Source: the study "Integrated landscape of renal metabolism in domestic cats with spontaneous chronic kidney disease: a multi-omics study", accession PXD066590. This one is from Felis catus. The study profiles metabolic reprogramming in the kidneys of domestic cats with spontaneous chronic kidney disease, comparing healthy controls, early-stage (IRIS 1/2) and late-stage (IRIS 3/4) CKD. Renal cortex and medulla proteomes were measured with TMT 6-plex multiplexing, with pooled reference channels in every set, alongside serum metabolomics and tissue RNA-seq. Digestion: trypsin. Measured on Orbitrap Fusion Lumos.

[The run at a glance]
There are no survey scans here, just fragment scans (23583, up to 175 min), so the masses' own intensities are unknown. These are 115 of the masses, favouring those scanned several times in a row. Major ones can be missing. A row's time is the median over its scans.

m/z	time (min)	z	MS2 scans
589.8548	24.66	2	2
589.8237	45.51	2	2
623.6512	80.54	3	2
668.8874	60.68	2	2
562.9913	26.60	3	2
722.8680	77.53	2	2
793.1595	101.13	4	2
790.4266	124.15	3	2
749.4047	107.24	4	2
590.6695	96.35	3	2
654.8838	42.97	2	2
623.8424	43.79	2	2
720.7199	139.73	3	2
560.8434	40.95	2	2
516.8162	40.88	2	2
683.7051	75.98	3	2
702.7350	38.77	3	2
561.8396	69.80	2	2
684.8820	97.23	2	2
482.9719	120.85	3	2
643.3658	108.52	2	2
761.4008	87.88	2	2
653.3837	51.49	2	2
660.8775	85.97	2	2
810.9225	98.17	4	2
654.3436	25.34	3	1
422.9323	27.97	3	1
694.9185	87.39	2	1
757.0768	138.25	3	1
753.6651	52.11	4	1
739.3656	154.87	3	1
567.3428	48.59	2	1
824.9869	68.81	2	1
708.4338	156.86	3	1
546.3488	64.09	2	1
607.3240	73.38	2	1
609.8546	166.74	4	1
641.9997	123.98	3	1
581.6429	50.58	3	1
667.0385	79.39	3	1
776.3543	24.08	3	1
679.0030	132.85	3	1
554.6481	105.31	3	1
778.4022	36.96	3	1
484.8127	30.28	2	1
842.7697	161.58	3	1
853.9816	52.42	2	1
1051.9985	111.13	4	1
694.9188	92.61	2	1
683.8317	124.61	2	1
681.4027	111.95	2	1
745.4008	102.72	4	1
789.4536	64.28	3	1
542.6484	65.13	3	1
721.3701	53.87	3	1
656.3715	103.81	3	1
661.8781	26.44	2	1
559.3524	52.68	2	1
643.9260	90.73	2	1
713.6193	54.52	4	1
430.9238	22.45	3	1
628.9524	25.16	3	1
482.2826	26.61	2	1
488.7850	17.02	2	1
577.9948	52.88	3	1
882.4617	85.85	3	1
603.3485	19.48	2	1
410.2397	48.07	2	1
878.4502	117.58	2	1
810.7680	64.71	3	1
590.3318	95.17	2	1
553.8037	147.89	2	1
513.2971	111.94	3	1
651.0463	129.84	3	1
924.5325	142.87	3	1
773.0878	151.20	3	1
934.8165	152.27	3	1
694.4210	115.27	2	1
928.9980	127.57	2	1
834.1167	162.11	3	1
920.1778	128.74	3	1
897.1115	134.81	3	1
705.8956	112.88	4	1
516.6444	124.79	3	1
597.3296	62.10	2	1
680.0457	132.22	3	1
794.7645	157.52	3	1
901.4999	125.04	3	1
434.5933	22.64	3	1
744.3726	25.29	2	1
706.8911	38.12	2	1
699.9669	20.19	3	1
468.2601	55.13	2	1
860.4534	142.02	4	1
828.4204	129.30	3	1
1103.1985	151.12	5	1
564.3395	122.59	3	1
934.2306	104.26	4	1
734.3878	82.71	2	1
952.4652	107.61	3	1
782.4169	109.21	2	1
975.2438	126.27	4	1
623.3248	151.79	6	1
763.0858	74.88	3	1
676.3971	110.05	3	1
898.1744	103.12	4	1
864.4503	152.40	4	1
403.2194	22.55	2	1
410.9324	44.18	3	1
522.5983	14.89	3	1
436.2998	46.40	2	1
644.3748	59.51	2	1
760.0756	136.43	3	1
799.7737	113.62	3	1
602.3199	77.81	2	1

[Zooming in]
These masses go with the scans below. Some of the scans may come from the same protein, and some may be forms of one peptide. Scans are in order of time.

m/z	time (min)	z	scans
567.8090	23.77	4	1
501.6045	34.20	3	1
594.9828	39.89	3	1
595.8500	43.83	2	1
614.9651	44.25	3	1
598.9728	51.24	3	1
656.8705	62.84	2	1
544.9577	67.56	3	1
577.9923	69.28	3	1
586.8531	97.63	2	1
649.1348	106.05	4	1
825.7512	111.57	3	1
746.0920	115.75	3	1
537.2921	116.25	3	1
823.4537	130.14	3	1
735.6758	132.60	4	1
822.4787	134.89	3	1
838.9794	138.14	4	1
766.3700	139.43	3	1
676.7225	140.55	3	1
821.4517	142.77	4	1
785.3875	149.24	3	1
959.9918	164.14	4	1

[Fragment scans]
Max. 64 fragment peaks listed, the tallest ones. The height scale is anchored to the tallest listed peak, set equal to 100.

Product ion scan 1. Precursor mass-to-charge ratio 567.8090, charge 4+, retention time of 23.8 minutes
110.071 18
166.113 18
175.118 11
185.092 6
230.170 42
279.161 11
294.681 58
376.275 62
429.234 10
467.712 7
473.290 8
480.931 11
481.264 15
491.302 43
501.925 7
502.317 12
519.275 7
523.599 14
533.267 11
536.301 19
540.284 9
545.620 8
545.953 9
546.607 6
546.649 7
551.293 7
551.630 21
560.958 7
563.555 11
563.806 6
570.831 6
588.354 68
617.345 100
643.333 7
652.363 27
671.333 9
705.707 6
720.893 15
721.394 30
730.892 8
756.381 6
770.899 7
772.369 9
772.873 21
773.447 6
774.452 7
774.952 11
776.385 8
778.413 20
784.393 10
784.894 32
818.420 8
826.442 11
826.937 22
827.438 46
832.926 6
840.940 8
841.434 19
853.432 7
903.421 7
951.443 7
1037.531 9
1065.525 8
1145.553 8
Fragment assignments: {"376.275": "y1", "491.302": "y2", "588.354": "y3", "294.681": "y3++", "570.831": "y8++", "652.363": "y9++", "720.893": "y10++", "480.931": "y10+++", "826.442": "y12++", "551.293": "y12+++", "502.317": "b3", "617.345": "b4", "784.393": "b12++", "840.940": "b13++", "560.958": "b13+++", "473.290": "y2-H2O", "563.555": "parent-NH3++++", "110.071": "Imm-H", "230.170": "cleaved tag", "481.264": "y10+++ iso1", "563.806": "parent-NH3++++ iso1"}
Candidate peptides:
#1 SGK(tmt)DPNHYRPEGLPDK(tmt) (prob. 0.99)

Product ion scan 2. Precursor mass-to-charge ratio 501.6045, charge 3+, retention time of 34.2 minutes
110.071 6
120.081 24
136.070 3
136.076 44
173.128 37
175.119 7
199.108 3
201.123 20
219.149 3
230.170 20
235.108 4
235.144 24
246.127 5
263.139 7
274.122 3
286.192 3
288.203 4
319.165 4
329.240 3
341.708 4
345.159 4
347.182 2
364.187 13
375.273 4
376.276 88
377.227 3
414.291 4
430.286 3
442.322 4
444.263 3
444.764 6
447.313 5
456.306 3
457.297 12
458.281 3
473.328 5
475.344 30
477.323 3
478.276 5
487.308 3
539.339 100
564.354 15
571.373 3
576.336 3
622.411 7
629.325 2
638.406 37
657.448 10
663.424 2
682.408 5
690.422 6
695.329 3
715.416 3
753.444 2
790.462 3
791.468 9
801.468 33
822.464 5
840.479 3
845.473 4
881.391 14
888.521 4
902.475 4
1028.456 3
Fragment assignments: {"376.276": "y1", "475.344": "y2", "622.411": "y3", "478.276": "b4", "695.329": "b6", "881.391": "b8", "1028.456": "b9", "790.462": "y5-H2O", "347.182": "b3-H2O", "110.071": "Imm-H", "120.081": "Imm-F", "230.170": "cleaved tag"}
Candidate peptides:
#1 LNHLC(cam)GADFVK(tmt) (prob. 0.99)

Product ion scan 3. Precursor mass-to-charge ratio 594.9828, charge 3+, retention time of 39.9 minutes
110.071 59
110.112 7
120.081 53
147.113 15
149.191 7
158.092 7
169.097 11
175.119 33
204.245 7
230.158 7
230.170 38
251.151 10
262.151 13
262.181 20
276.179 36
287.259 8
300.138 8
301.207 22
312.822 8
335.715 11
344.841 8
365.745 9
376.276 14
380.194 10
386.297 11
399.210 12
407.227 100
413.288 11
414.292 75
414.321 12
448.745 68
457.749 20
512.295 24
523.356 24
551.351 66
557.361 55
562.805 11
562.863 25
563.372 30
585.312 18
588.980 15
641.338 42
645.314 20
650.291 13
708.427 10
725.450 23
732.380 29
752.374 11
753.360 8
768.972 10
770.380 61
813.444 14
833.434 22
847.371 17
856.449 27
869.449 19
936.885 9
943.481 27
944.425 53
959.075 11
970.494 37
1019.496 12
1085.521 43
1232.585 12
Fragment assignments: {"175.119": "y1", "262.151": "y2", "399.210": "y3", "512.295": "y4", "641.338": "y5", "770.380": "y6", "869.449": "y7", "970.494": "y8", "1085.521": "y9", "1232.585": "y10", "301.207": "b1", "414.292": "b2", "551.351": "b3", "276.179": "b3++", "813.444": "b5", "407.227": "b5++", "457.749": "b6++", "158.092": "y1-NH3", "752.374": "y6-H2O", "753.360": "y6-NH3", "448.745": "b6-H2O++", "562.805": "b8-H2O++", "386.297": "a2", "523.356": "a3", "588.980": "parent-H2O+++", "251.151": "int LH", "380.194": "int EIH", "110.071": "Imm-H", "120.081": "Imm-F", "230.170": "cleaved tag"}
Candidate peptides:
#1 (tmt)-ALHFDTVEEIHSR (prob. 0.99)

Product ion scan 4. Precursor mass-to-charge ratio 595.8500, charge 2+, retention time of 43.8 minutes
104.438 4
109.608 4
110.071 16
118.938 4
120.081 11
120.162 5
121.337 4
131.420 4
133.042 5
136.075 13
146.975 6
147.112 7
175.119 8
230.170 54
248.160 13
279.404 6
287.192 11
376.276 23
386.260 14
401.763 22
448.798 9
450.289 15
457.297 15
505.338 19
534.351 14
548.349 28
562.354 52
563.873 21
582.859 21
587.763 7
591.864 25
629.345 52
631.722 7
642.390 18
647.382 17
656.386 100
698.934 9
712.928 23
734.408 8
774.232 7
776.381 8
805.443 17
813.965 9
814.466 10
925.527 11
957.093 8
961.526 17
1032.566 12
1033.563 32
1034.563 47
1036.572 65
Fragment assignments: {"376.276": "y1", "562.354": "y2", "734.408": "y4", "805.443": "y5", "287.192": "b1", "386.260": "b2", "457.297": "b3", "629.345": "b5", "230.170": "cleaved tag"}
Candidate peptides:
#1 (tmt)-GVAGDWK(tmt) (prob. 0.95)

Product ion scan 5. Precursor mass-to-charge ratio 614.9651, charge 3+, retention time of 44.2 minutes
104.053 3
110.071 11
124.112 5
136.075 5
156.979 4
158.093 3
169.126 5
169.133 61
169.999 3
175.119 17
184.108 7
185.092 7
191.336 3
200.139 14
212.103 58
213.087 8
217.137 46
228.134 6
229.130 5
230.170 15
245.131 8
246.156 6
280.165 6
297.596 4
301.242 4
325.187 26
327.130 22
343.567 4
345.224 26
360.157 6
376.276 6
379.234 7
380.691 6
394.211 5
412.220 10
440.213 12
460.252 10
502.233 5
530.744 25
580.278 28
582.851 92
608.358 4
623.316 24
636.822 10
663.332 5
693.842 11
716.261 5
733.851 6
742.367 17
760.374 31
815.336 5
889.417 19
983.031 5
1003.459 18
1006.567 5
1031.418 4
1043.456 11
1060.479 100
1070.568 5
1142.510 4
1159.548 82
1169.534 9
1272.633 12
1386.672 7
Fragment assignments: no assignments
Candidate peptides: unknown

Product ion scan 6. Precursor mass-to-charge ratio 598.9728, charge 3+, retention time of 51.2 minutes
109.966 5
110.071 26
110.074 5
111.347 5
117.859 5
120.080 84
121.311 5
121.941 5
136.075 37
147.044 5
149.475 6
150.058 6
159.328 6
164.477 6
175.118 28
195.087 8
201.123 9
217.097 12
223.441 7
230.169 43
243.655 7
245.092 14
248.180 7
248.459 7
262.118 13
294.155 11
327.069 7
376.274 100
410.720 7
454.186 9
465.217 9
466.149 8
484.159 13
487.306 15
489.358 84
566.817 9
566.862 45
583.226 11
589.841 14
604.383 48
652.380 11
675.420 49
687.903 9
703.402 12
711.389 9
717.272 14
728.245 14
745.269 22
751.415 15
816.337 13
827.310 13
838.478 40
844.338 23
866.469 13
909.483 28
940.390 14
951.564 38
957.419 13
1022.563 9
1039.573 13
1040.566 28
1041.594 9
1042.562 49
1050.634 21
Fragment assignments: {"376.274": "y1", "489.358": "y2", "604.383": "y3", "675.420": "y4", "838.478": "y5", "951.564": "y6", "1050.634": "y7", "262.118": "b2", "745.269": "b6", "844.338": "b7", "957.419": "b8", "245.092": "b2-NH3", "728.245": "b6-NH3", "827.310": "b7-NH3", "940.390": "b8-NH3", "717.272": "a6", "816.337": "a7", "195.087": "int GH", "294.155": "int GHV", "454.186": "int C(cam)GHV", "484.159": "int EC(cam)GH", "110.071": "Imm-H", "120.080": "Imm-F", "136.075": "Imm-Y", "230.169": "cleaved tag"}
Candidate peptides:
#1 FNEC(cam)GHVLYADIK(tmt) (prob. 0.99)

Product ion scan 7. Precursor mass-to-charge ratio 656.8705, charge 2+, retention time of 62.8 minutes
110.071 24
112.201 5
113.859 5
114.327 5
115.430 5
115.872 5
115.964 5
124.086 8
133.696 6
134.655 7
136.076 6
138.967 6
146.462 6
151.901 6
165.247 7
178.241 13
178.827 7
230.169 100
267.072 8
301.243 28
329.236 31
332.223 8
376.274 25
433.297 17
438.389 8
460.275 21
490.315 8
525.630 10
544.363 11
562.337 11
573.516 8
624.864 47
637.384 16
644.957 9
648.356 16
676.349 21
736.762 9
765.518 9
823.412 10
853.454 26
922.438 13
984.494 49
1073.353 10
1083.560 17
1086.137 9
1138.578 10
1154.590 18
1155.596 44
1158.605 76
Fragment assignments: {"376.274": "y1", "490.315": "y2", "637.384": "y3", "853.454": "y5", "984.494": "y6", "329.236": "b1", "460.275": "b2", "676.349": "b4", "823.412": "b5", "301.243": "a1", "648.356": "parent-NH3++", "230.169": "cleaved tag"}
Candidate peptides:
#1 (tmt)-VMSEFNK(tmt) (prob. 0.99)

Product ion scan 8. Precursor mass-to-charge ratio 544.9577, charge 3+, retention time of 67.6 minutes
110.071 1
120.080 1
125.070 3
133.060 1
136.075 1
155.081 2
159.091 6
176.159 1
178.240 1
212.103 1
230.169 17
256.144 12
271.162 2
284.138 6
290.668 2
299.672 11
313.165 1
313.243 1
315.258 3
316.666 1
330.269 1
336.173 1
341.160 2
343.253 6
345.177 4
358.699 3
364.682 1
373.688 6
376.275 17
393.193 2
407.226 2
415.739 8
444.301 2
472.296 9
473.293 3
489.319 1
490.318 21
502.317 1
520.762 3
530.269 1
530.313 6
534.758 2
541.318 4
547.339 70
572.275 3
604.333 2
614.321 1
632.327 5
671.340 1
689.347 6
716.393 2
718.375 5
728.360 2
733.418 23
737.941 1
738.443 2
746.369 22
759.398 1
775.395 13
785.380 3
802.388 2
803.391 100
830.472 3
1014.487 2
Fragment assignments: {"376.275": "y1", "490.318": "y2", "547.339": "y3", "733.418": "y4", "830.472": "y5", "415.739": "y5++", "343.253": "b1", "472.296": "b2", "632.327": "b3", "689.347": "b4", "746.369": "b5", "803.391": "b6", "473.293": "y2-NH3", "530.313": "y3-NH3", "716.393": "y4-NH3", "358.699": "y4-NH3++", "407.226": "y5-NH3++", "614.321": "b3-H2O", "671.340": "b4-H2O", "728.360": "b5-H2O", "785.380": "b6-H2O", "315.258": "a1", "444.301": "a2", "604.333": "a3", "718.375": "a5", "775.395": "a6", "155.081": "int GP", "212.103": "int GGP", "256.144": "int PW-CO", "284.138": "int PW", "341.160": "int GPW", "159.091": "Imm-W", "230.169": "cleaved tag"}
Candidate peptides:
#1 (tmt)-LEC(cam)GGGPWGNK(tmt) (prob. 0.99)

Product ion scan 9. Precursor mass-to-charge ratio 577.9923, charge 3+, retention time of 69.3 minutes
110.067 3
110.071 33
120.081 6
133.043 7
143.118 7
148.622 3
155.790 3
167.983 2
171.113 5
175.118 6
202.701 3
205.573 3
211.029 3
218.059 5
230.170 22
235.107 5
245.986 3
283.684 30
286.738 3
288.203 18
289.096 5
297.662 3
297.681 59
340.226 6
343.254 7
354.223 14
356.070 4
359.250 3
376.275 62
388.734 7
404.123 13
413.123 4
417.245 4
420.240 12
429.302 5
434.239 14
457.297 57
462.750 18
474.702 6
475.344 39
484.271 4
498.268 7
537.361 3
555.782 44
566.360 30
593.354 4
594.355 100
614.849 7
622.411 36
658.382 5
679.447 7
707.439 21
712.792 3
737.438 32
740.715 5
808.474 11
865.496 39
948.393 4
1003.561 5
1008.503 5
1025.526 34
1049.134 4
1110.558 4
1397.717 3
Relative to scan 2, the neutral mass is about 229.16 Da heavier. Shared peaks include scan 2's y1, y2 and y3. Moved by the same mass: scan 2's b4 to 707.439, b8 to 1110.558.
Fragment assignments: {"376.275": "y1", "475.344": "y2", "622.411": "y3", "737.438": "y4", "808.474": "y5", "865.496": "y6", "1025.526": "y7", "343.254": "b1", "457.297": "b2", "594.355": "b3", "297.681": "b3++", "707.439": "b4", "354.223": "b4++", "434.239": "b5++", "462.750": "b6++", "498.268": "b7++", "1110.558": "b8", "555.782": "b8++", "359.250": "y1-NH3", "1008.503": "y7-NH3", "429.302": "a2", "566.360": "a3", "679.447": "a4", "218.059": "int C(cam)G", "289.096": "int C(cam)GA", "404.123": "int C(cam)GAD", "110.071": "Imm-H", "120.081": "Imm-F", "133.043": "Imm-C(cam)", "230.170": "cleaved tag"}
Candidate peptides:
#1 (tmt)-LNHLC(cam)GADFVK(tmt) (prob. 0.99)

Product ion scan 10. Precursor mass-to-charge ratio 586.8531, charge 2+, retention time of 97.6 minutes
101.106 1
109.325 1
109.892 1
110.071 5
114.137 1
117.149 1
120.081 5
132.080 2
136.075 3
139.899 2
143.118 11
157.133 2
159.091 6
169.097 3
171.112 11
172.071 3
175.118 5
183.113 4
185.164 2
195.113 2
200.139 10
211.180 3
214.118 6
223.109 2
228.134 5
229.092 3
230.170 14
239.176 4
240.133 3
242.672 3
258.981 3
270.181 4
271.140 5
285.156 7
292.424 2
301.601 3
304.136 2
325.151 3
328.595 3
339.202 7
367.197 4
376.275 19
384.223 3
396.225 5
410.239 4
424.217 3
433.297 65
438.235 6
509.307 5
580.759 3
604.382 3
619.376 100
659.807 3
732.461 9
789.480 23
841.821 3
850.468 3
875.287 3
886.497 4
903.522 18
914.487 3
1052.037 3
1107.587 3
Fragment assignments: {"376.275": "y1", "433.297": "y2", "619.376": "y3", "732.461": "y4", "789.480": "y5", "903.522": "y6", "171.112": "b2", "270.181": "b3", "384.223": "b4", "886.497": "y6-NH3", "367.197": "b4-NH3", "424.217": "b5-NH3", "143.118": "a2", "172.071": "int NG", "214.118": "int VN", "271.140": "int VNG", "285.156": "int NGL", "159.091": "Imm-W", "230.170": "cleaved tag"}
Candidate peptides:
#1 GLVNGLWGK(tmt) (prob. 0.99)

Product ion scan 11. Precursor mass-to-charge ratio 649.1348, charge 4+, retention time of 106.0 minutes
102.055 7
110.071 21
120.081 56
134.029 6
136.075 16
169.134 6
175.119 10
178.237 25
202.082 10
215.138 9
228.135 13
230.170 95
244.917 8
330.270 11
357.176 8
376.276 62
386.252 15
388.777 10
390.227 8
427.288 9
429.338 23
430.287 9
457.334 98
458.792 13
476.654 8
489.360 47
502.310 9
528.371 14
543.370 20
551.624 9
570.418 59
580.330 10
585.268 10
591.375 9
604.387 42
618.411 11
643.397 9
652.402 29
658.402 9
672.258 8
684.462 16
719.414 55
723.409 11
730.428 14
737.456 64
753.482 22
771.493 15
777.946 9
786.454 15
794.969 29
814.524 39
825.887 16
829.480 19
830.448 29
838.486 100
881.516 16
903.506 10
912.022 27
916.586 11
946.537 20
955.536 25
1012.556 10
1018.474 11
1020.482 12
Fragment assignments: {"376.276": "y1", "489.360": "y2", "604.387": "y3", "719.414": "y4", "946.537": "y6", "652.402": "y7++", "737.456": "y9++", "794.969": "y10++", "838.486": "y11++", "912.022": "y12++", "955.536": "y13++", "1012.556": "y14++", "457.334": "b2", "570.418": "b3", "684.462": "b4", "771.493": "b5", "386.252": "b5++", "881.516": "b12++", "643.397": "y7-H2O++", "786.454": "y10-NH3++", "829.480": "y11-H2O++", "903.506": "y12-NH3++", "753.482": "b5-H2O", "330.270": "a1", "429.338": "a2", "202.082": "int NS", "228.135": "int LN", "528.371": "int GLK(tmt)", "120.081": "Imm-F", "230.170": "cleaved tag"}
Candidate peptides:
#1 K(tmt)VLNSFSDGLK(tmt)NIDDLK(tmt) (prob. 0.99)

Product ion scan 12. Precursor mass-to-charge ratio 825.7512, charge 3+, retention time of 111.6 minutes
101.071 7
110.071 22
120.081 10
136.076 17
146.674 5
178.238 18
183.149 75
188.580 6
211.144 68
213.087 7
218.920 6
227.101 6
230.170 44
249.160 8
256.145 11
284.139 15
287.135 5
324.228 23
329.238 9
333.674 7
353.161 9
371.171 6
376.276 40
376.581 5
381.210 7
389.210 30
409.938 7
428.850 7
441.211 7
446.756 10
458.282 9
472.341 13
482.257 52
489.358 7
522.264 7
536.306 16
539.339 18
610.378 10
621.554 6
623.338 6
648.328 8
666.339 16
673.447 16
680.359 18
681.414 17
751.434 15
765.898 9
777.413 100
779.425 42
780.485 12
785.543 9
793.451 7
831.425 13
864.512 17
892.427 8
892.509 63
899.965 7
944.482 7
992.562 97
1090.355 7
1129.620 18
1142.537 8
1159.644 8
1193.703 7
Fragment assignments: {"376.276": "y1", "536.306": "y2", "623.338": "y3", "680.359": "y4", "777.413": "y5", "389.210": "y5++", "1142.537": "y8", "482.257": "b2", "666.339": "b4", "333.674": "b4++", "779.425": "b5", "892.509": "b6", "446.756": "b6++", "648.328": "b4-H2O", "381.210": "b5-H2O++", "751.434": "a5", "864.512": "a6", "183.149": "int LP-CO", "211.144": "int LP", "213.087": "int DP", "256.145": "int PW-CO", "284.139": "int PW", "324.228": "int LLP", "353.161": "int PWS-H2O", "371.171": "int PWS", "110.071": "Imm-H", "136.076": "Imm-Y", "230.170": "cleaved tag"}
Candidate peptides:
#1 (tmt)-HDPSLLPWSASYDPGSC(cam)K(tmt) (prob. 0.99)

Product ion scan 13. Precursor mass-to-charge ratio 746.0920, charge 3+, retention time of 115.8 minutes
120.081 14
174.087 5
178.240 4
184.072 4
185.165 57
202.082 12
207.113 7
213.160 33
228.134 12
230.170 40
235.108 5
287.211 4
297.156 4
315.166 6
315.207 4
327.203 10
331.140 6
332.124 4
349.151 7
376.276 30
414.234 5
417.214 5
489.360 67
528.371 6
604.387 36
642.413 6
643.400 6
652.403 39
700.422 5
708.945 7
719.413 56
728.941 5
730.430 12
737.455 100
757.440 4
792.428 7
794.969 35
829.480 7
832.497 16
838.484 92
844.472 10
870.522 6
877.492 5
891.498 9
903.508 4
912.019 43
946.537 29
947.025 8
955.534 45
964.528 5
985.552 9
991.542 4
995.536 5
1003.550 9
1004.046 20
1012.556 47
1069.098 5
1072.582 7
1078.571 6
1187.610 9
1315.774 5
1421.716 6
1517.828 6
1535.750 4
Relative to scan 11, the neutral mass is about 357.26 Da lighter. Shared peaks include scan 11's y6, y7++, y9++, y10++, y11++, y12++, y13++ and y14++. Shifted by that mass: scan 11's b3 to 213.160 (b2 here), b4 to 327.203 (b3 here), b5 to 414.234 (b4 here).
Fragment assignments: {"376.276": "y1", "489.360": "y2", "604.387": "y3", "719.413": "y4", "832.497": "y5", "946.537": "y6", "652.403": "y7++", "708.945": "y8++", "737.455": "y9++", "794.969": "y10++", "838.484": "y11++", "912.019": "y12++", "955.534": "y13++", "1012.556": "y14++", "1069.098": "y15++", "213.160": "b2", "327.203": "b3", "414.234": "b4", "643.400": "y7-H2O++", "728.941": "y9-NH3++", "829.480": "y11-H2O++", "903.508": "y12-NH3++", "947.025": "y13-NH3++", "1003.550": "y14-H2O++", "1004.046": "y14-NH3++", "185.165": "a2", "174.087": "int NS-CO", "184.072": "int NS-H2O", "202.082": "int NS", "207.113": "int SF-CO", "228.134": "int LN", "235.108": "int SF", "297.156": "int LNS-H2O", "315.166": "int LNS", "331.140": "int NSF-H2O", "349.151": "int NSF", "528.371": "int GLK(tmt)", "642.413": "int GLK(tmt)N", "700.422": "int K(tmt)NID", "120.081": "Imm-F", "230.170": "cleaved tag"}
Candidate peptides:
#1 VLNSFSDGLK(tmt)NIDDLK(tmt) (prob. 0.99)

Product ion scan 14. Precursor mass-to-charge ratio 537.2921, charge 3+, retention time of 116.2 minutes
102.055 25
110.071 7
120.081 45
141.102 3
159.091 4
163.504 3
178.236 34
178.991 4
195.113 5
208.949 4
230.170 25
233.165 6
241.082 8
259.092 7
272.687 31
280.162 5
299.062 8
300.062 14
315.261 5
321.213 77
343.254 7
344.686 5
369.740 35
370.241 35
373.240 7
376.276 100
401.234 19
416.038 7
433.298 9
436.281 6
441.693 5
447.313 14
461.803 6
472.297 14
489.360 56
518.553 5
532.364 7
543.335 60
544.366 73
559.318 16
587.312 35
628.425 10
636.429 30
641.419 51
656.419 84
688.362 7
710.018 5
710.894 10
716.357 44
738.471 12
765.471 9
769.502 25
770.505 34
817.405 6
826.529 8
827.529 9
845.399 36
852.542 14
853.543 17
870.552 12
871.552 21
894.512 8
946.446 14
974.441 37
Fragment assignments: {"376.276": "y1", "489.360": "y2", "636.429": "y3", "765.471": "y4", "894.512": "y5", "401.234": "b2", "587.312": "b3", "716.357": "b4", "845.399": "b5", "974.441": "b6", "373.240": "a2", "559.318": "a3", "688.362": "a4", "817.405": "a5", "946.446": "a6", "102.055": "Imm-E", "120.081": "Imm-F", "159.091": "Imm-W", "230.170": "cleaved tag"}
Candidate peptides:
#1 (tmt)-GNWEEEFIK(tmt) (prob. 0.99)
Probably mixed in: (tmt)-LEAIITPPPAK(tmt) (3+), giving y2 447.313, b2 472.297, b3 543.335, y3 544.366, y4 641.419, b4 656.419, y5 738.471, b5 769.502, b6 870.552

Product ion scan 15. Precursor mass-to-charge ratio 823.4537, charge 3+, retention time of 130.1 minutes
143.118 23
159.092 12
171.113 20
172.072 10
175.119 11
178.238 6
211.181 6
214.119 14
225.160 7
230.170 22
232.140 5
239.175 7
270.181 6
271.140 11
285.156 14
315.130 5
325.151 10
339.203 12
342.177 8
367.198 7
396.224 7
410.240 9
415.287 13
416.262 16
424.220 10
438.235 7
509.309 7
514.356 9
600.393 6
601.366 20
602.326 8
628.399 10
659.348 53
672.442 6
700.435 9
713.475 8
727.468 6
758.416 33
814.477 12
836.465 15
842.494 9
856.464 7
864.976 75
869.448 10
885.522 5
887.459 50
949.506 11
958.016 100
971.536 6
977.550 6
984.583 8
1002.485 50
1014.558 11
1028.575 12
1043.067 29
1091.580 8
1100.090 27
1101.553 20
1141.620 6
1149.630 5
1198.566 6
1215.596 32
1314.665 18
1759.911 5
Fragment assignments: {"175.119": "y1", "232.140": "y2", "416.262": "y4", "602.326": "y6", "659.348": "y7", "758.416": "y8", "887.459": "y9", "1002.485": "y10", "1101.553": "y11", "1215.596": "y12", "1314.665": "y13", "836.465": "y14++", "864.976": "y15++", "958.016": "y16++", "1014.558": "y17++", "1043.067": "y18++", "1100.090": "y19++", "1149.630": "y20++", "171.113": "b2", "270.181": "b3", "869.448": "y9-H2O", "1198.566": "y12-NH3", "856.464": "y15-NH3++", "949.506": "y16-NH3++", "1091.580": "y19-NH3++", "367.198": "b4-NH3", "424.220": "b5-NH3", "143.118": "a2", "172.072": "int NG", "214.119": "int VN", "271.140": "int VNG", "285.156": "int NGL", "315.130": "int GGEA", "415.287": "int GK(tmt)", "514.356": "int GK(tmt)V", "601.366": "int WGK(tmt)", "628.399": "int GK(tmt)VN", "700.435": "int WGK(tmt)V", "159.092": "Imm-W", "230.170": "cleaved tag"}
Candidate peptides:
#1 GLVNGLWGK(tmt)VNVDEVGGEALGR (prob. 0.99)

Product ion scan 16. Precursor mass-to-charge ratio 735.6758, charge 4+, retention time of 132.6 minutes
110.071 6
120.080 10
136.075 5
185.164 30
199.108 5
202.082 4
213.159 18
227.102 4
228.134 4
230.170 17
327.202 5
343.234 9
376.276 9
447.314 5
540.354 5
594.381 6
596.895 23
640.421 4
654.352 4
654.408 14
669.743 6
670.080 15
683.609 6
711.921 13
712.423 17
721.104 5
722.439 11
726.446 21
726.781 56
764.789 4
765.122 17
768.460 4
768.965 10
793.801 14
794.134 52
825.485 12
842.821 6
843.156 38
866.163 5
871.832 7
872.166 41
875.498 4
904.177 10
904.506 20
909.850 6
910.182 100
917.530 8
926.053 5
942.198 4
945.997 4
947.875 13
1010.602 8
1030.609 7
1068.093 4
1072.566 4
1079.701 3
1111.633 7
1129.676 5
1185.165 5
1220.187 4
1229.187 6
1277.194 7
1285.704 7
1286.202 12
Against scan 13, the neutral mass is about 703.42 Da heavier. Shared peaks include that scan's b2, b3 and y1.
Fragment assignments: {"376.276": "y1", "447.314": "y2", "594.381": "y3", "722.439": "y5", "1079.701": "y6", "540.354": "y6++", "596.895": "y7++", "654.408": "y8++", "711.921": "y9++", "768.460": "y10++", "825.485": "y11++", "669.743": "y12+++", "726.446": "y14+++", "764.789": "y15+++", "793.801": "y16+++", "842.821": "y17+++", "871.832": "y18+++", "909.850": "y19+++", "213.159": "b2", "327.202": "b3", "185.164": "a2", "120.080": "Imm-F", "230.170": "cleaved tag", "712.423": "y9++ iso1"}
Candidate peptides:
#1 VLNSFSDGLK(tmt)NIDDLK(tmt)GAFAK(tmt) (prob. 0.99)

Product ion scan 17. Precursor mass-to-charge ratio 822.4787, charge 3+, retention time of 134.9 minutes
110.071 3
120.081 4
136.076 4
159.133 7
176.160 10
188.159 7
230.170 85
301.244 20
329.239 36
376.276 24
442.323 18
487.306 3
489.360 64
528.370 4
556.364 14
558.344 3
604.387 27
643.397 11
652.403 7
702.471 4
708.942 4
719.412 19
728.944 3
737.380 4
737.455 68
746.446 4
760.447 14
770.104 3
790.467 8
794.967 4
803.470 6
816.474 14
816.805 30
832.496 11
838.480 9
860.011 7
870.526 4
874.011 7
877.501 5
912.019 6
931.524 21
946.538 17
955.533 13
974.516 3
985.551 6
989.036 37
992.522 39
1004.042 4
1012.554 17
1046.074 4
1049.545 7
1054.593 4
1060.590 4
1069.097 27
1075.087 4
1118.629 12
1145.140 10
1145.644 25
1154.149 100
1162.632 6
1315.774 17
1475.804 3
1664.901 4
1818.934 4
Compared with scan 13, this peptide measures about 229.16 Da heavier. Recurring here: scan 13's y8++, y9++, y10++, y11++, y12++, y13++, y14++ and y15++. Moved by the same mass: that scan's b2 to 442.323, b3 to 556.364, b4 to 643.397.
Fragment assignments: {"376.276": "y1", "489.360": "y2", "604.387": "y3", "719.412": "y4", "832.496": "y5", "946.538": "y6", "652.403": "y7++", "708.942": "y8++", "737.455": "y9++", "794.967": "y10++", "838.480": "y11++", "912.019": "y12++", "955.533": "y13++", "1012.554": "y14++", "1069.097": "y15++", "329.239": "b1", "442.323": "b2", "556.364": "b3", "643.397": "b4", "790.467": "b5", "877.501": "b6", "992.522": "b7", "1049.545": "b8", "1162.632": "b9", "760.447": "b10++", "874.011": "b12++", "931.524": "b13++", "989.036": "b14++", "728.944": "y9-NH3++", "1004.042": "y14-NH3++", "1060.590": "y15-NH3++", "974.516": "b7-H2O", "301.244": "a1", "528.370": "a3", "816.474": "parent-H2O+++", "816.805": "parent-NH3+++", "120.081": "Imm-F", "230.170": "cleaved tag"}
Candidate peptides:
#1 (tmt)-VLNSFSDGLK(tmt)NIDDLK(tmt) (prob. 0.99)

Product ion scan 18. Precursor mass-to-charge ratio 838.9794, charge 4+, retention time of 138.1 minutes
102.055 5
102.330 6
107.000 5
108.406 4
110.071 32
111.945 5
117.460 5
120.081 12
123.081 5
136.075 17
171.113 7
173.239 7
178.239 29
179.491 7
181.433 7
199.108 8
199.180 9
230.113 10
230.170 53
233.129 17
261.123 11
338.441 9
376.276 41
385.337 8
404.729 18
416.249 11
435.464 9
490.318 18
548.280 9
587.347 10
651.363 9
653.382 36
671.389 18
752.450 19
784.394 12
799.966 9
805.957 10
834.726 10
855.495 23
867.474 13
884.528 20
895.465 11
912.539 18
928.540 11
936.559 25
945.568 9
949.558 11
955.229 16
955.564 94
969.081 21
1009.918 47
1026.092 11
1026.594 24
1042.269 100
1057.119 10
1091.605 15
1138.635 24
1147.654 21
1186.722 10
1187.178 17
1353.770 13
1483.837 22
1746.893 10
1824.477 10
Fragment assignments: no assignments
Candidate peptides: unassigned

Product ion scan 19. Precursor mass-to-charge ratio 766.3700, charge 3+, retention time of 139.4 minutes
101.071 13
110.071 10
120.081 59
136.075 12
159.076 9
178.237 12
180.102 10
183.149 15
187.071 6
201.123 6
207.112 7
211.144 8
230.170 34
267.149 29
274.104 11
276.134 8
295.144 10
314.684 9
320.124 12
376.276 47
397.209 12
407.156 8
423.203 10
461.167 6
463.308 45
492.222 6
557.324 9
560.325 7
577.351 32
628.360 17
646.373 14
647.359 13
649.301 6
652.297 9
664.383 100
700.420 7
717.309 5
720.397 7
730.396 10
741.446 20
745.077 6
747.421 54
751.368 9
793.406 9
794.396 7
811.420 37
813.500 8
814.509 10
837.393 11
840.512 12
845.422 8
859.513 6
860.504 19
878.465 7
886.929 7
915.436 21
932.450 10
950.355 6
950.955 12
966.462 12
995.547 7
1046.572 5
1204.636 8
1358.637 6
Fragment assignments: {"376.276": "y1", "463.308": "y2", "577.351": "y3", "664.383": "y4", "811.420": "y5", "995.547": "y7", "295.144": "b2", "423.203": "b3", "560.325": "y3-NH3", "646.373": "y4-H2O", "647.359": "y4-NH3", "747.421": "y5-CH4SO", "793.406": "y5-H2O", "794.396": "y5-NH3", "397.209": "y5-H2O++", "860.504": "y6-CH4SO", "1046.572": "y8-CH4SO", "1204.636": "y10-CH4SO", "492.222": "b4-H2O", "267.149": "a2", "159.076": "int SA", "187.071": "int AD", "201.123": "int LS", "274.104": "int SAD", "276.134": "int FQ", "320.124": "int FGD", "407.156": "int SFGD", "101.071": "Imm-Q", "120.081": "Imm-F", "230.170": "cleaved tag"}
Candidate peptides:
#1 FFQSFGDLSSADAIM(ox)SNSK(tmt) (prob. 0.90)

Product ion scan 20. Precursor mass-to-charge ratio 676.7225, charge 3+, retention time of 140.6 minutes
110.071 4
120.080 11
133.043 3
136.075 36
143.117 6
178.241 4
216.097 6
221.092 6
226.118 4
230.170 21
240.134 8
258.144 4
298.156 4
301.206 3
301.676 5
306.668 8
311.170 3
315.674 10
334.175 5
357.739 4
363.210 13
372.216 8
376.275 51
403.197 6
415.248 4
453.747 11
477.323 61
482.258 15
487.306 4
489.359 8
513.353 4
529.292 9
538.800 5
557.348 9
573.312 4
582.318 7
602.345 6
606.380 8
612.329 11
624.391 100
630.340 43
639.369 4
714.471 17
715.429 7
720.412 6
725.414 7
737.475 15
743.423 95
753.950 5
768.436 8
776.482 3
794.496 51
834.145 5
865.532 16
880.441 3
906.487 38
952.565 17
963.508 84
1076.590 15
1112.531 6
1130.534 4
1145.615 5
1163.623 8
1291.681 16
Fragment assignments: {"376.275": "y1", "477.323": "y2", "624.391": "y3", "737.475": "y4", "794.496": "y5", "865.532": "y6", "952.565": "y7", "301.206": "b1", "415.248": "b2", "529.292": "b3", "630.340": "b4", "743.423": "b5", "906.487": "b6", "963.508": "b7", "1076.590": "b8", "1163.623": "b9", "1291.681": "b11", "606.380": "y3-H2O", "776.482": "y5-H2O", "612.329": "b4-H2O", "725.414": "b5-H2O", "1145.615": "b9-H2O", "602.345": "a4", "715.429": "a5", "216.097": "int NT", "221.092": "int YG", "240.134": "int GLS-H2O", "258.144": "int GLS", "334.175": "int LYG", "120.080": "Imm-F", "136.075": "Imm-Y", "230.170": "cleaved tag"}
Candidate peptides:
#1 (tmt)-ANNTLYGLSAGIFTK(tmt) (prob. 0.99)
Probably mixed in: (tmt)-FELTC(cam)YSLAPQIK(tmt) (3+), giving y2 489.359, y4 714.471, b4 720.412, b5 880.441, b7 1130.534

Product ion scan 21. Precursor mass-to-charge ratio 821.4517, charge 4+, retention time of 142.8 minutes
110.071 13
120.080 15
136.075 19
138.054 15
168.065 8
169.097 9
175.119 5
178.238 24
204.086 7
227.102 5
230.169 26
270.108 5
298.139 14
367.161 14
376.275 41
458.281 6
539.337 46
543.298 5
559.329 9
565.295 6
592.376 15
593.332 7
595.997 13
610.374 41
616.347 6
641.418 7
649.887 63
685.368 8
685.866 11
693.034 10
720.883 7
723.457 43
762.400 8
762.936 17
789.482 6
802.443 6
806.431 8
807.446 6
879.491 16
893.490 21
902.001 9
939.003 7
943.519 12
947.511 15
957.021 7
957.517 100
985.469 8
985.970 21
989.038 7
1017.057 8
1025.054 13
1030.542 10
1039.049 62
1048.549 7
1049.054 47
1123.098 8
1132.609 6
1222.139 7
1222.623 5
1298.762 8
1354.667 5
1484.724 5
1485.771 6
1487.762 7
Fragment assignments: {"376.275": "y1", "539.337": "y2", "610.374": "y3", "723.457": "y4", "458.281": "b2", "559.329": "b3", "616.347": "b4", "592.376": "b7++", "1298.762": "b8", "649.887": "b8++", "762.936": "b10++", "893.490": "b12++", "957.517": "b13++", "1039.049": "b14++", "1123.098": "b16++", "1030.542": "b14-NH3++", "1222.623": "b18-NH3++", "169.097": "int PA", "227.102": "int PE", "298.139": "int PAE", "120.080": "Imm-F", "136.075": "Imm-Y", "230.169": "cleaved tag"}
Candidate peptides:
#1 (tmt)-DITGPLK(tmt)DPENFQYPAESVLAYK(tmt) (prob. 0.99)

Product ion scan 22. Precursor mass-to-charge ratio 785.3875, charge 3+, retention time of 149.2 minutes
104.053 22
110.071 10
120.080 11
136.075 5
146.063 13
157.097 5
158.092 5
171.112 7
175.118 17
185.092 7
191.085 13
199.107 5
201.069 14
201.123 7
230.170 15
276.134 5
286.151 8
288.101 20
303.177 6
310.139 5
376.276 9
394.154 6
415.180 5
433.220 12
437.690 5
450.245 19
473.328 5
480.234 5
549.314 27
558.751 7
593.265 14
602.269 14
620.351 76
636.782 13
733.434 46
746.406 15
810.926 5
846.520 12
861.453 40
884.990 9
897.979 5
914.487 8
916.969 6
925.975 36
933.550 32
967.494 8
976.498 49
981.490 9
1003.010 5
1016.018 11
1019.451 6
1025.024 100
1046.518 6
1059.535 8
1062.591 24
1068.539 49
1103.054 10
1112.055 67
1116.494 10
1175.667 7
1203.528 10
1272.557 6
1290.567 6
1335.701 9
Fragment assignments: {"175.118": "y1", "303.177": "y2", "450.245": "y3", "549.314": "y4", "620.351": "y5", "733.434": "y6", "846.520": "y7", "933.550": "y8", "1062.591": "y9", "1175.667": "y10", "1335.701": "y11", "746.406": "y12++", "810.926": "y13++", "861.453": "y14++", "925.975": "y15++", "976.498": "y16++", "1025.024": "y17++", "1068.539": "y18++", "1112.055": "y19++", "1019.451": "b9", "158.092": "y1-NH3", "286.151": "y2-NH3", "433.220": "y3-NH3", "916.969": "y15-H2O++", "967.494": "y16-H2O++", "1016.018": "y17-H2O++", "1059.535": "y18-H2O++", "1103.054": "y19-H2O++", "201.069": "b2-H2O", "288.101": "b3-H2O", "191.085": "a2", "157.097": "int SP-CO", "171.112": "int AV", "185.092": "int SP", "199.107": "int PT", "201.123": "int SL", "276.134": "int FQ", "415.180": "int SPTE", "104.053": "Imm-M", "120.080": "Imm-F"}
Candidate peptides:
#1 MSSPTETERC(cam)IESLIAVFQR (prob. 0.99)

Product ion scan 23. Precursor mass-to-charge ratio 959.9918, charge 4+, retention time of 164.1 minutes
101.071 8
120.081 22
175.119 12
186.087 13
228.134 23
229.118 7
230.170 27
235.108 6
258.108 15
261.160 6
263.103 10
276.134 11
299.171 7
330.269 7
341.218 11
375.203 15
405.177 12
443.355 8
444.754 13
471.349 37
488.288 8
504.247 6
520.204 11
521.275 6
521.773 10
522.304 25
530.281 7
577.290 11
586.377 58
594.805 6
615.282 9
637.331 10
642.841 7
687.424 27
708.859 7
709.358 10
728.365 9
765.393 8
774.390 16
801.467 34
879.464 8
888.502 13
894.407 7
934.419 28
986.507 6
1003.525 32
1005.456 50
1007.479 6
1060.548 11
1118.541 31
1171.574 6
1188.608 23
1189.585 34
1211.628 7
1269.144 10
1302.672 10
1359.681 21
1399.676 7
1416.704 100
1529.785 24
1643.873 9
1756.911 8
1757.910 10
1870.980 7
Fragment assignments: {"175.119": "y1", "522.304": "y4", "637.331": "y5", "774.390": "y6", "934.419": "y7", "1005.456": "y8", "1118.541": "y9", "1189.585": "y10", "1302.672": "y11", "1359.681": "y12", "1529.785": "y14", "765.393": "y14++", "1756.911": "y16", "471.349": "b2", "586.377": "b3", "687.424": "b4", "801.467": "b5", "888.502": "b6", "444.754": "b6++", "1003.525": "b7", "1060.548": "b8", "1188.608": "b9", "594.805": "b9++", "1416.704": "b11", "708.859": "b11++", "986.507": "b7-NH3", "521.773": "b8-H2O++", "1171.574": "b9-NH3", "642.841": "b10-NH3++", "1399.676": "b11-NH3", "330.269": "a1", "443.355": "a2", "186.087": "int GQ", "228.134": "int LN", "229.118": "int LD", "235.108": "int SF", "258.108": "int QE", "261.160": "int FL", "263.103": "int DF", "276.134": "int FQ", "299.171": "int GQL", "341.218": "int LNL", "375.203": "int FLN", "405.177": "int FQE", "488.288": "int FLNL", "504.247": "int QLDF", "520.204": "int DFQE", "101.071": "Imm-Q", "120.081": "Imm-F", "230.170": "cleaved tag", "709.358": "b11++ iso1", "1757.910": "y16 iso1"}
Candidate peptides:
#1 K(tmt)LDTNSDGQLDFQEFLNLIGGLAIAC(cam)HDSFLR (prob. 0.99)

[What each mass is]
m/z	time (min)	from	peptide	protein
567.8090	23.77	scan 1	SGK(tmt)DPNHYRPEGLPDK(tmt)	SAA
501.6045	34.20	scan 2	LNHLC(cam)GADFVK(tmt)	PGM3
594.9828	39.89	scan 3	(tmt)-ALHFDTVEEIHSR	SERPINB1
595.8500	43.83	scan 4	(tmt)-GVAGDWK(tmt)	Sulfotransferase (A0ABI7ZWZ8)
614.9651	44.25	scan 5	not assigned	-
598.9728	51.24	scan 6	FNEC(cam)GHVLYADIK(tmt)	HNRNPM
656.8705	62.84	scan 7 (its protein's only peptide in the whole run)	(tmt)-VMSEFNK(tmt)	CD63 (rests on one peptide)
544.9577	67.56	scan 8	(tmt)-LEC(cam)GGGPWGNK(tmt)	ALDH1A1
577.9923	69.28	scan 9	(tmt)-LNHLC(cam)GADFVK(tmt)	PGM3
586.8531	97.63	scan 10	GLVNGLWGK(tmt)	HBB (or a close relative)
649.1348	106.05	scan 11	K(tmt)VLNSFSDGLK(tmt)NIDDLK(tmt)	HBB (or a close relative)
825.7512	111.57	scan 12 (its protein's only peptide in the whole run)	(tmt)-HDPSLLPWSASYDPGSC(cam)K(tmt)	CA3 (rests on one peptide)
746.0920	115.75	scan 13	VLNSFSDGLK(tmt)NIDDLK(tmt)	HBB (or a close relative)
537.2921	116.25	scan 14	(tmt)-GNWEEEFIK(tmt)	SERPINB1
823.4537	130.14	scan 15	GLVNGLWGK(tmt)VNVDEVGGEALGR	HBB (or a close relative)
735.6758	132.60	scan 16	VLNSFSDGLK(tmt)NIDDLK(tmt)GAFAK(tmt)	HBB (or a close relative)
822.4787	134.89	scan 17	(tmt)-VLNSFSDGLK(tmt)NIDDLK(tmt)	HBB (or a close relative)
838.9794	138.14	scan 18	not assigned	-
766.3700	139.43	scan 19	FFQSFGDLSSADAIM(ox)SNSK(tmt)	a variant or close relative of HBB
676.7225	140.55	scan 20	(tmt)-ANNTLYGLSAGIFTK(tmt)	ALDH1A1
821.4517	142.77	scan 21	(tmt)-DITGPLK(tmt)DPENFQYPAESVLAYK(tmt)	NQO1
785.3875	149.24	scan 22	MSSPTETERC(cam)IESLIAVFQR	S100A11
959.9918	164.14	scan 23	K(tmt)LDTNSDGQLDFQEFLNLIGGLAIAC(cam)HDSFLR	S100A11

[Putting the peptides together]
- Scans 3 and 14: 2 peptides of Serpin domain-containing protein (SERPINB1, A0ABI7ZJH1). These scans cover residues 133-145 and 245-253 of its 469 residues.
- Scans 8 and 20: 2 peptides of Aldehyde dehydrogenase domain-containing protein (ALDH1A1, A0ABI7Y9T4). These scans cover residues 368-378 and 421-435 of its 501 residues.
- Scans 10, 11, 13, 15, 16, 17 and 19: 6 peptides of Hemoglobin subunit beta-A/B (HBB, P07412) or of its close relatives.
- Scans 22 and 23: 2 peptides of Protein S100 (S100A11, A0ABI7ZF55). These scans cover residues 4-23 and 66-97 of its 104 residues.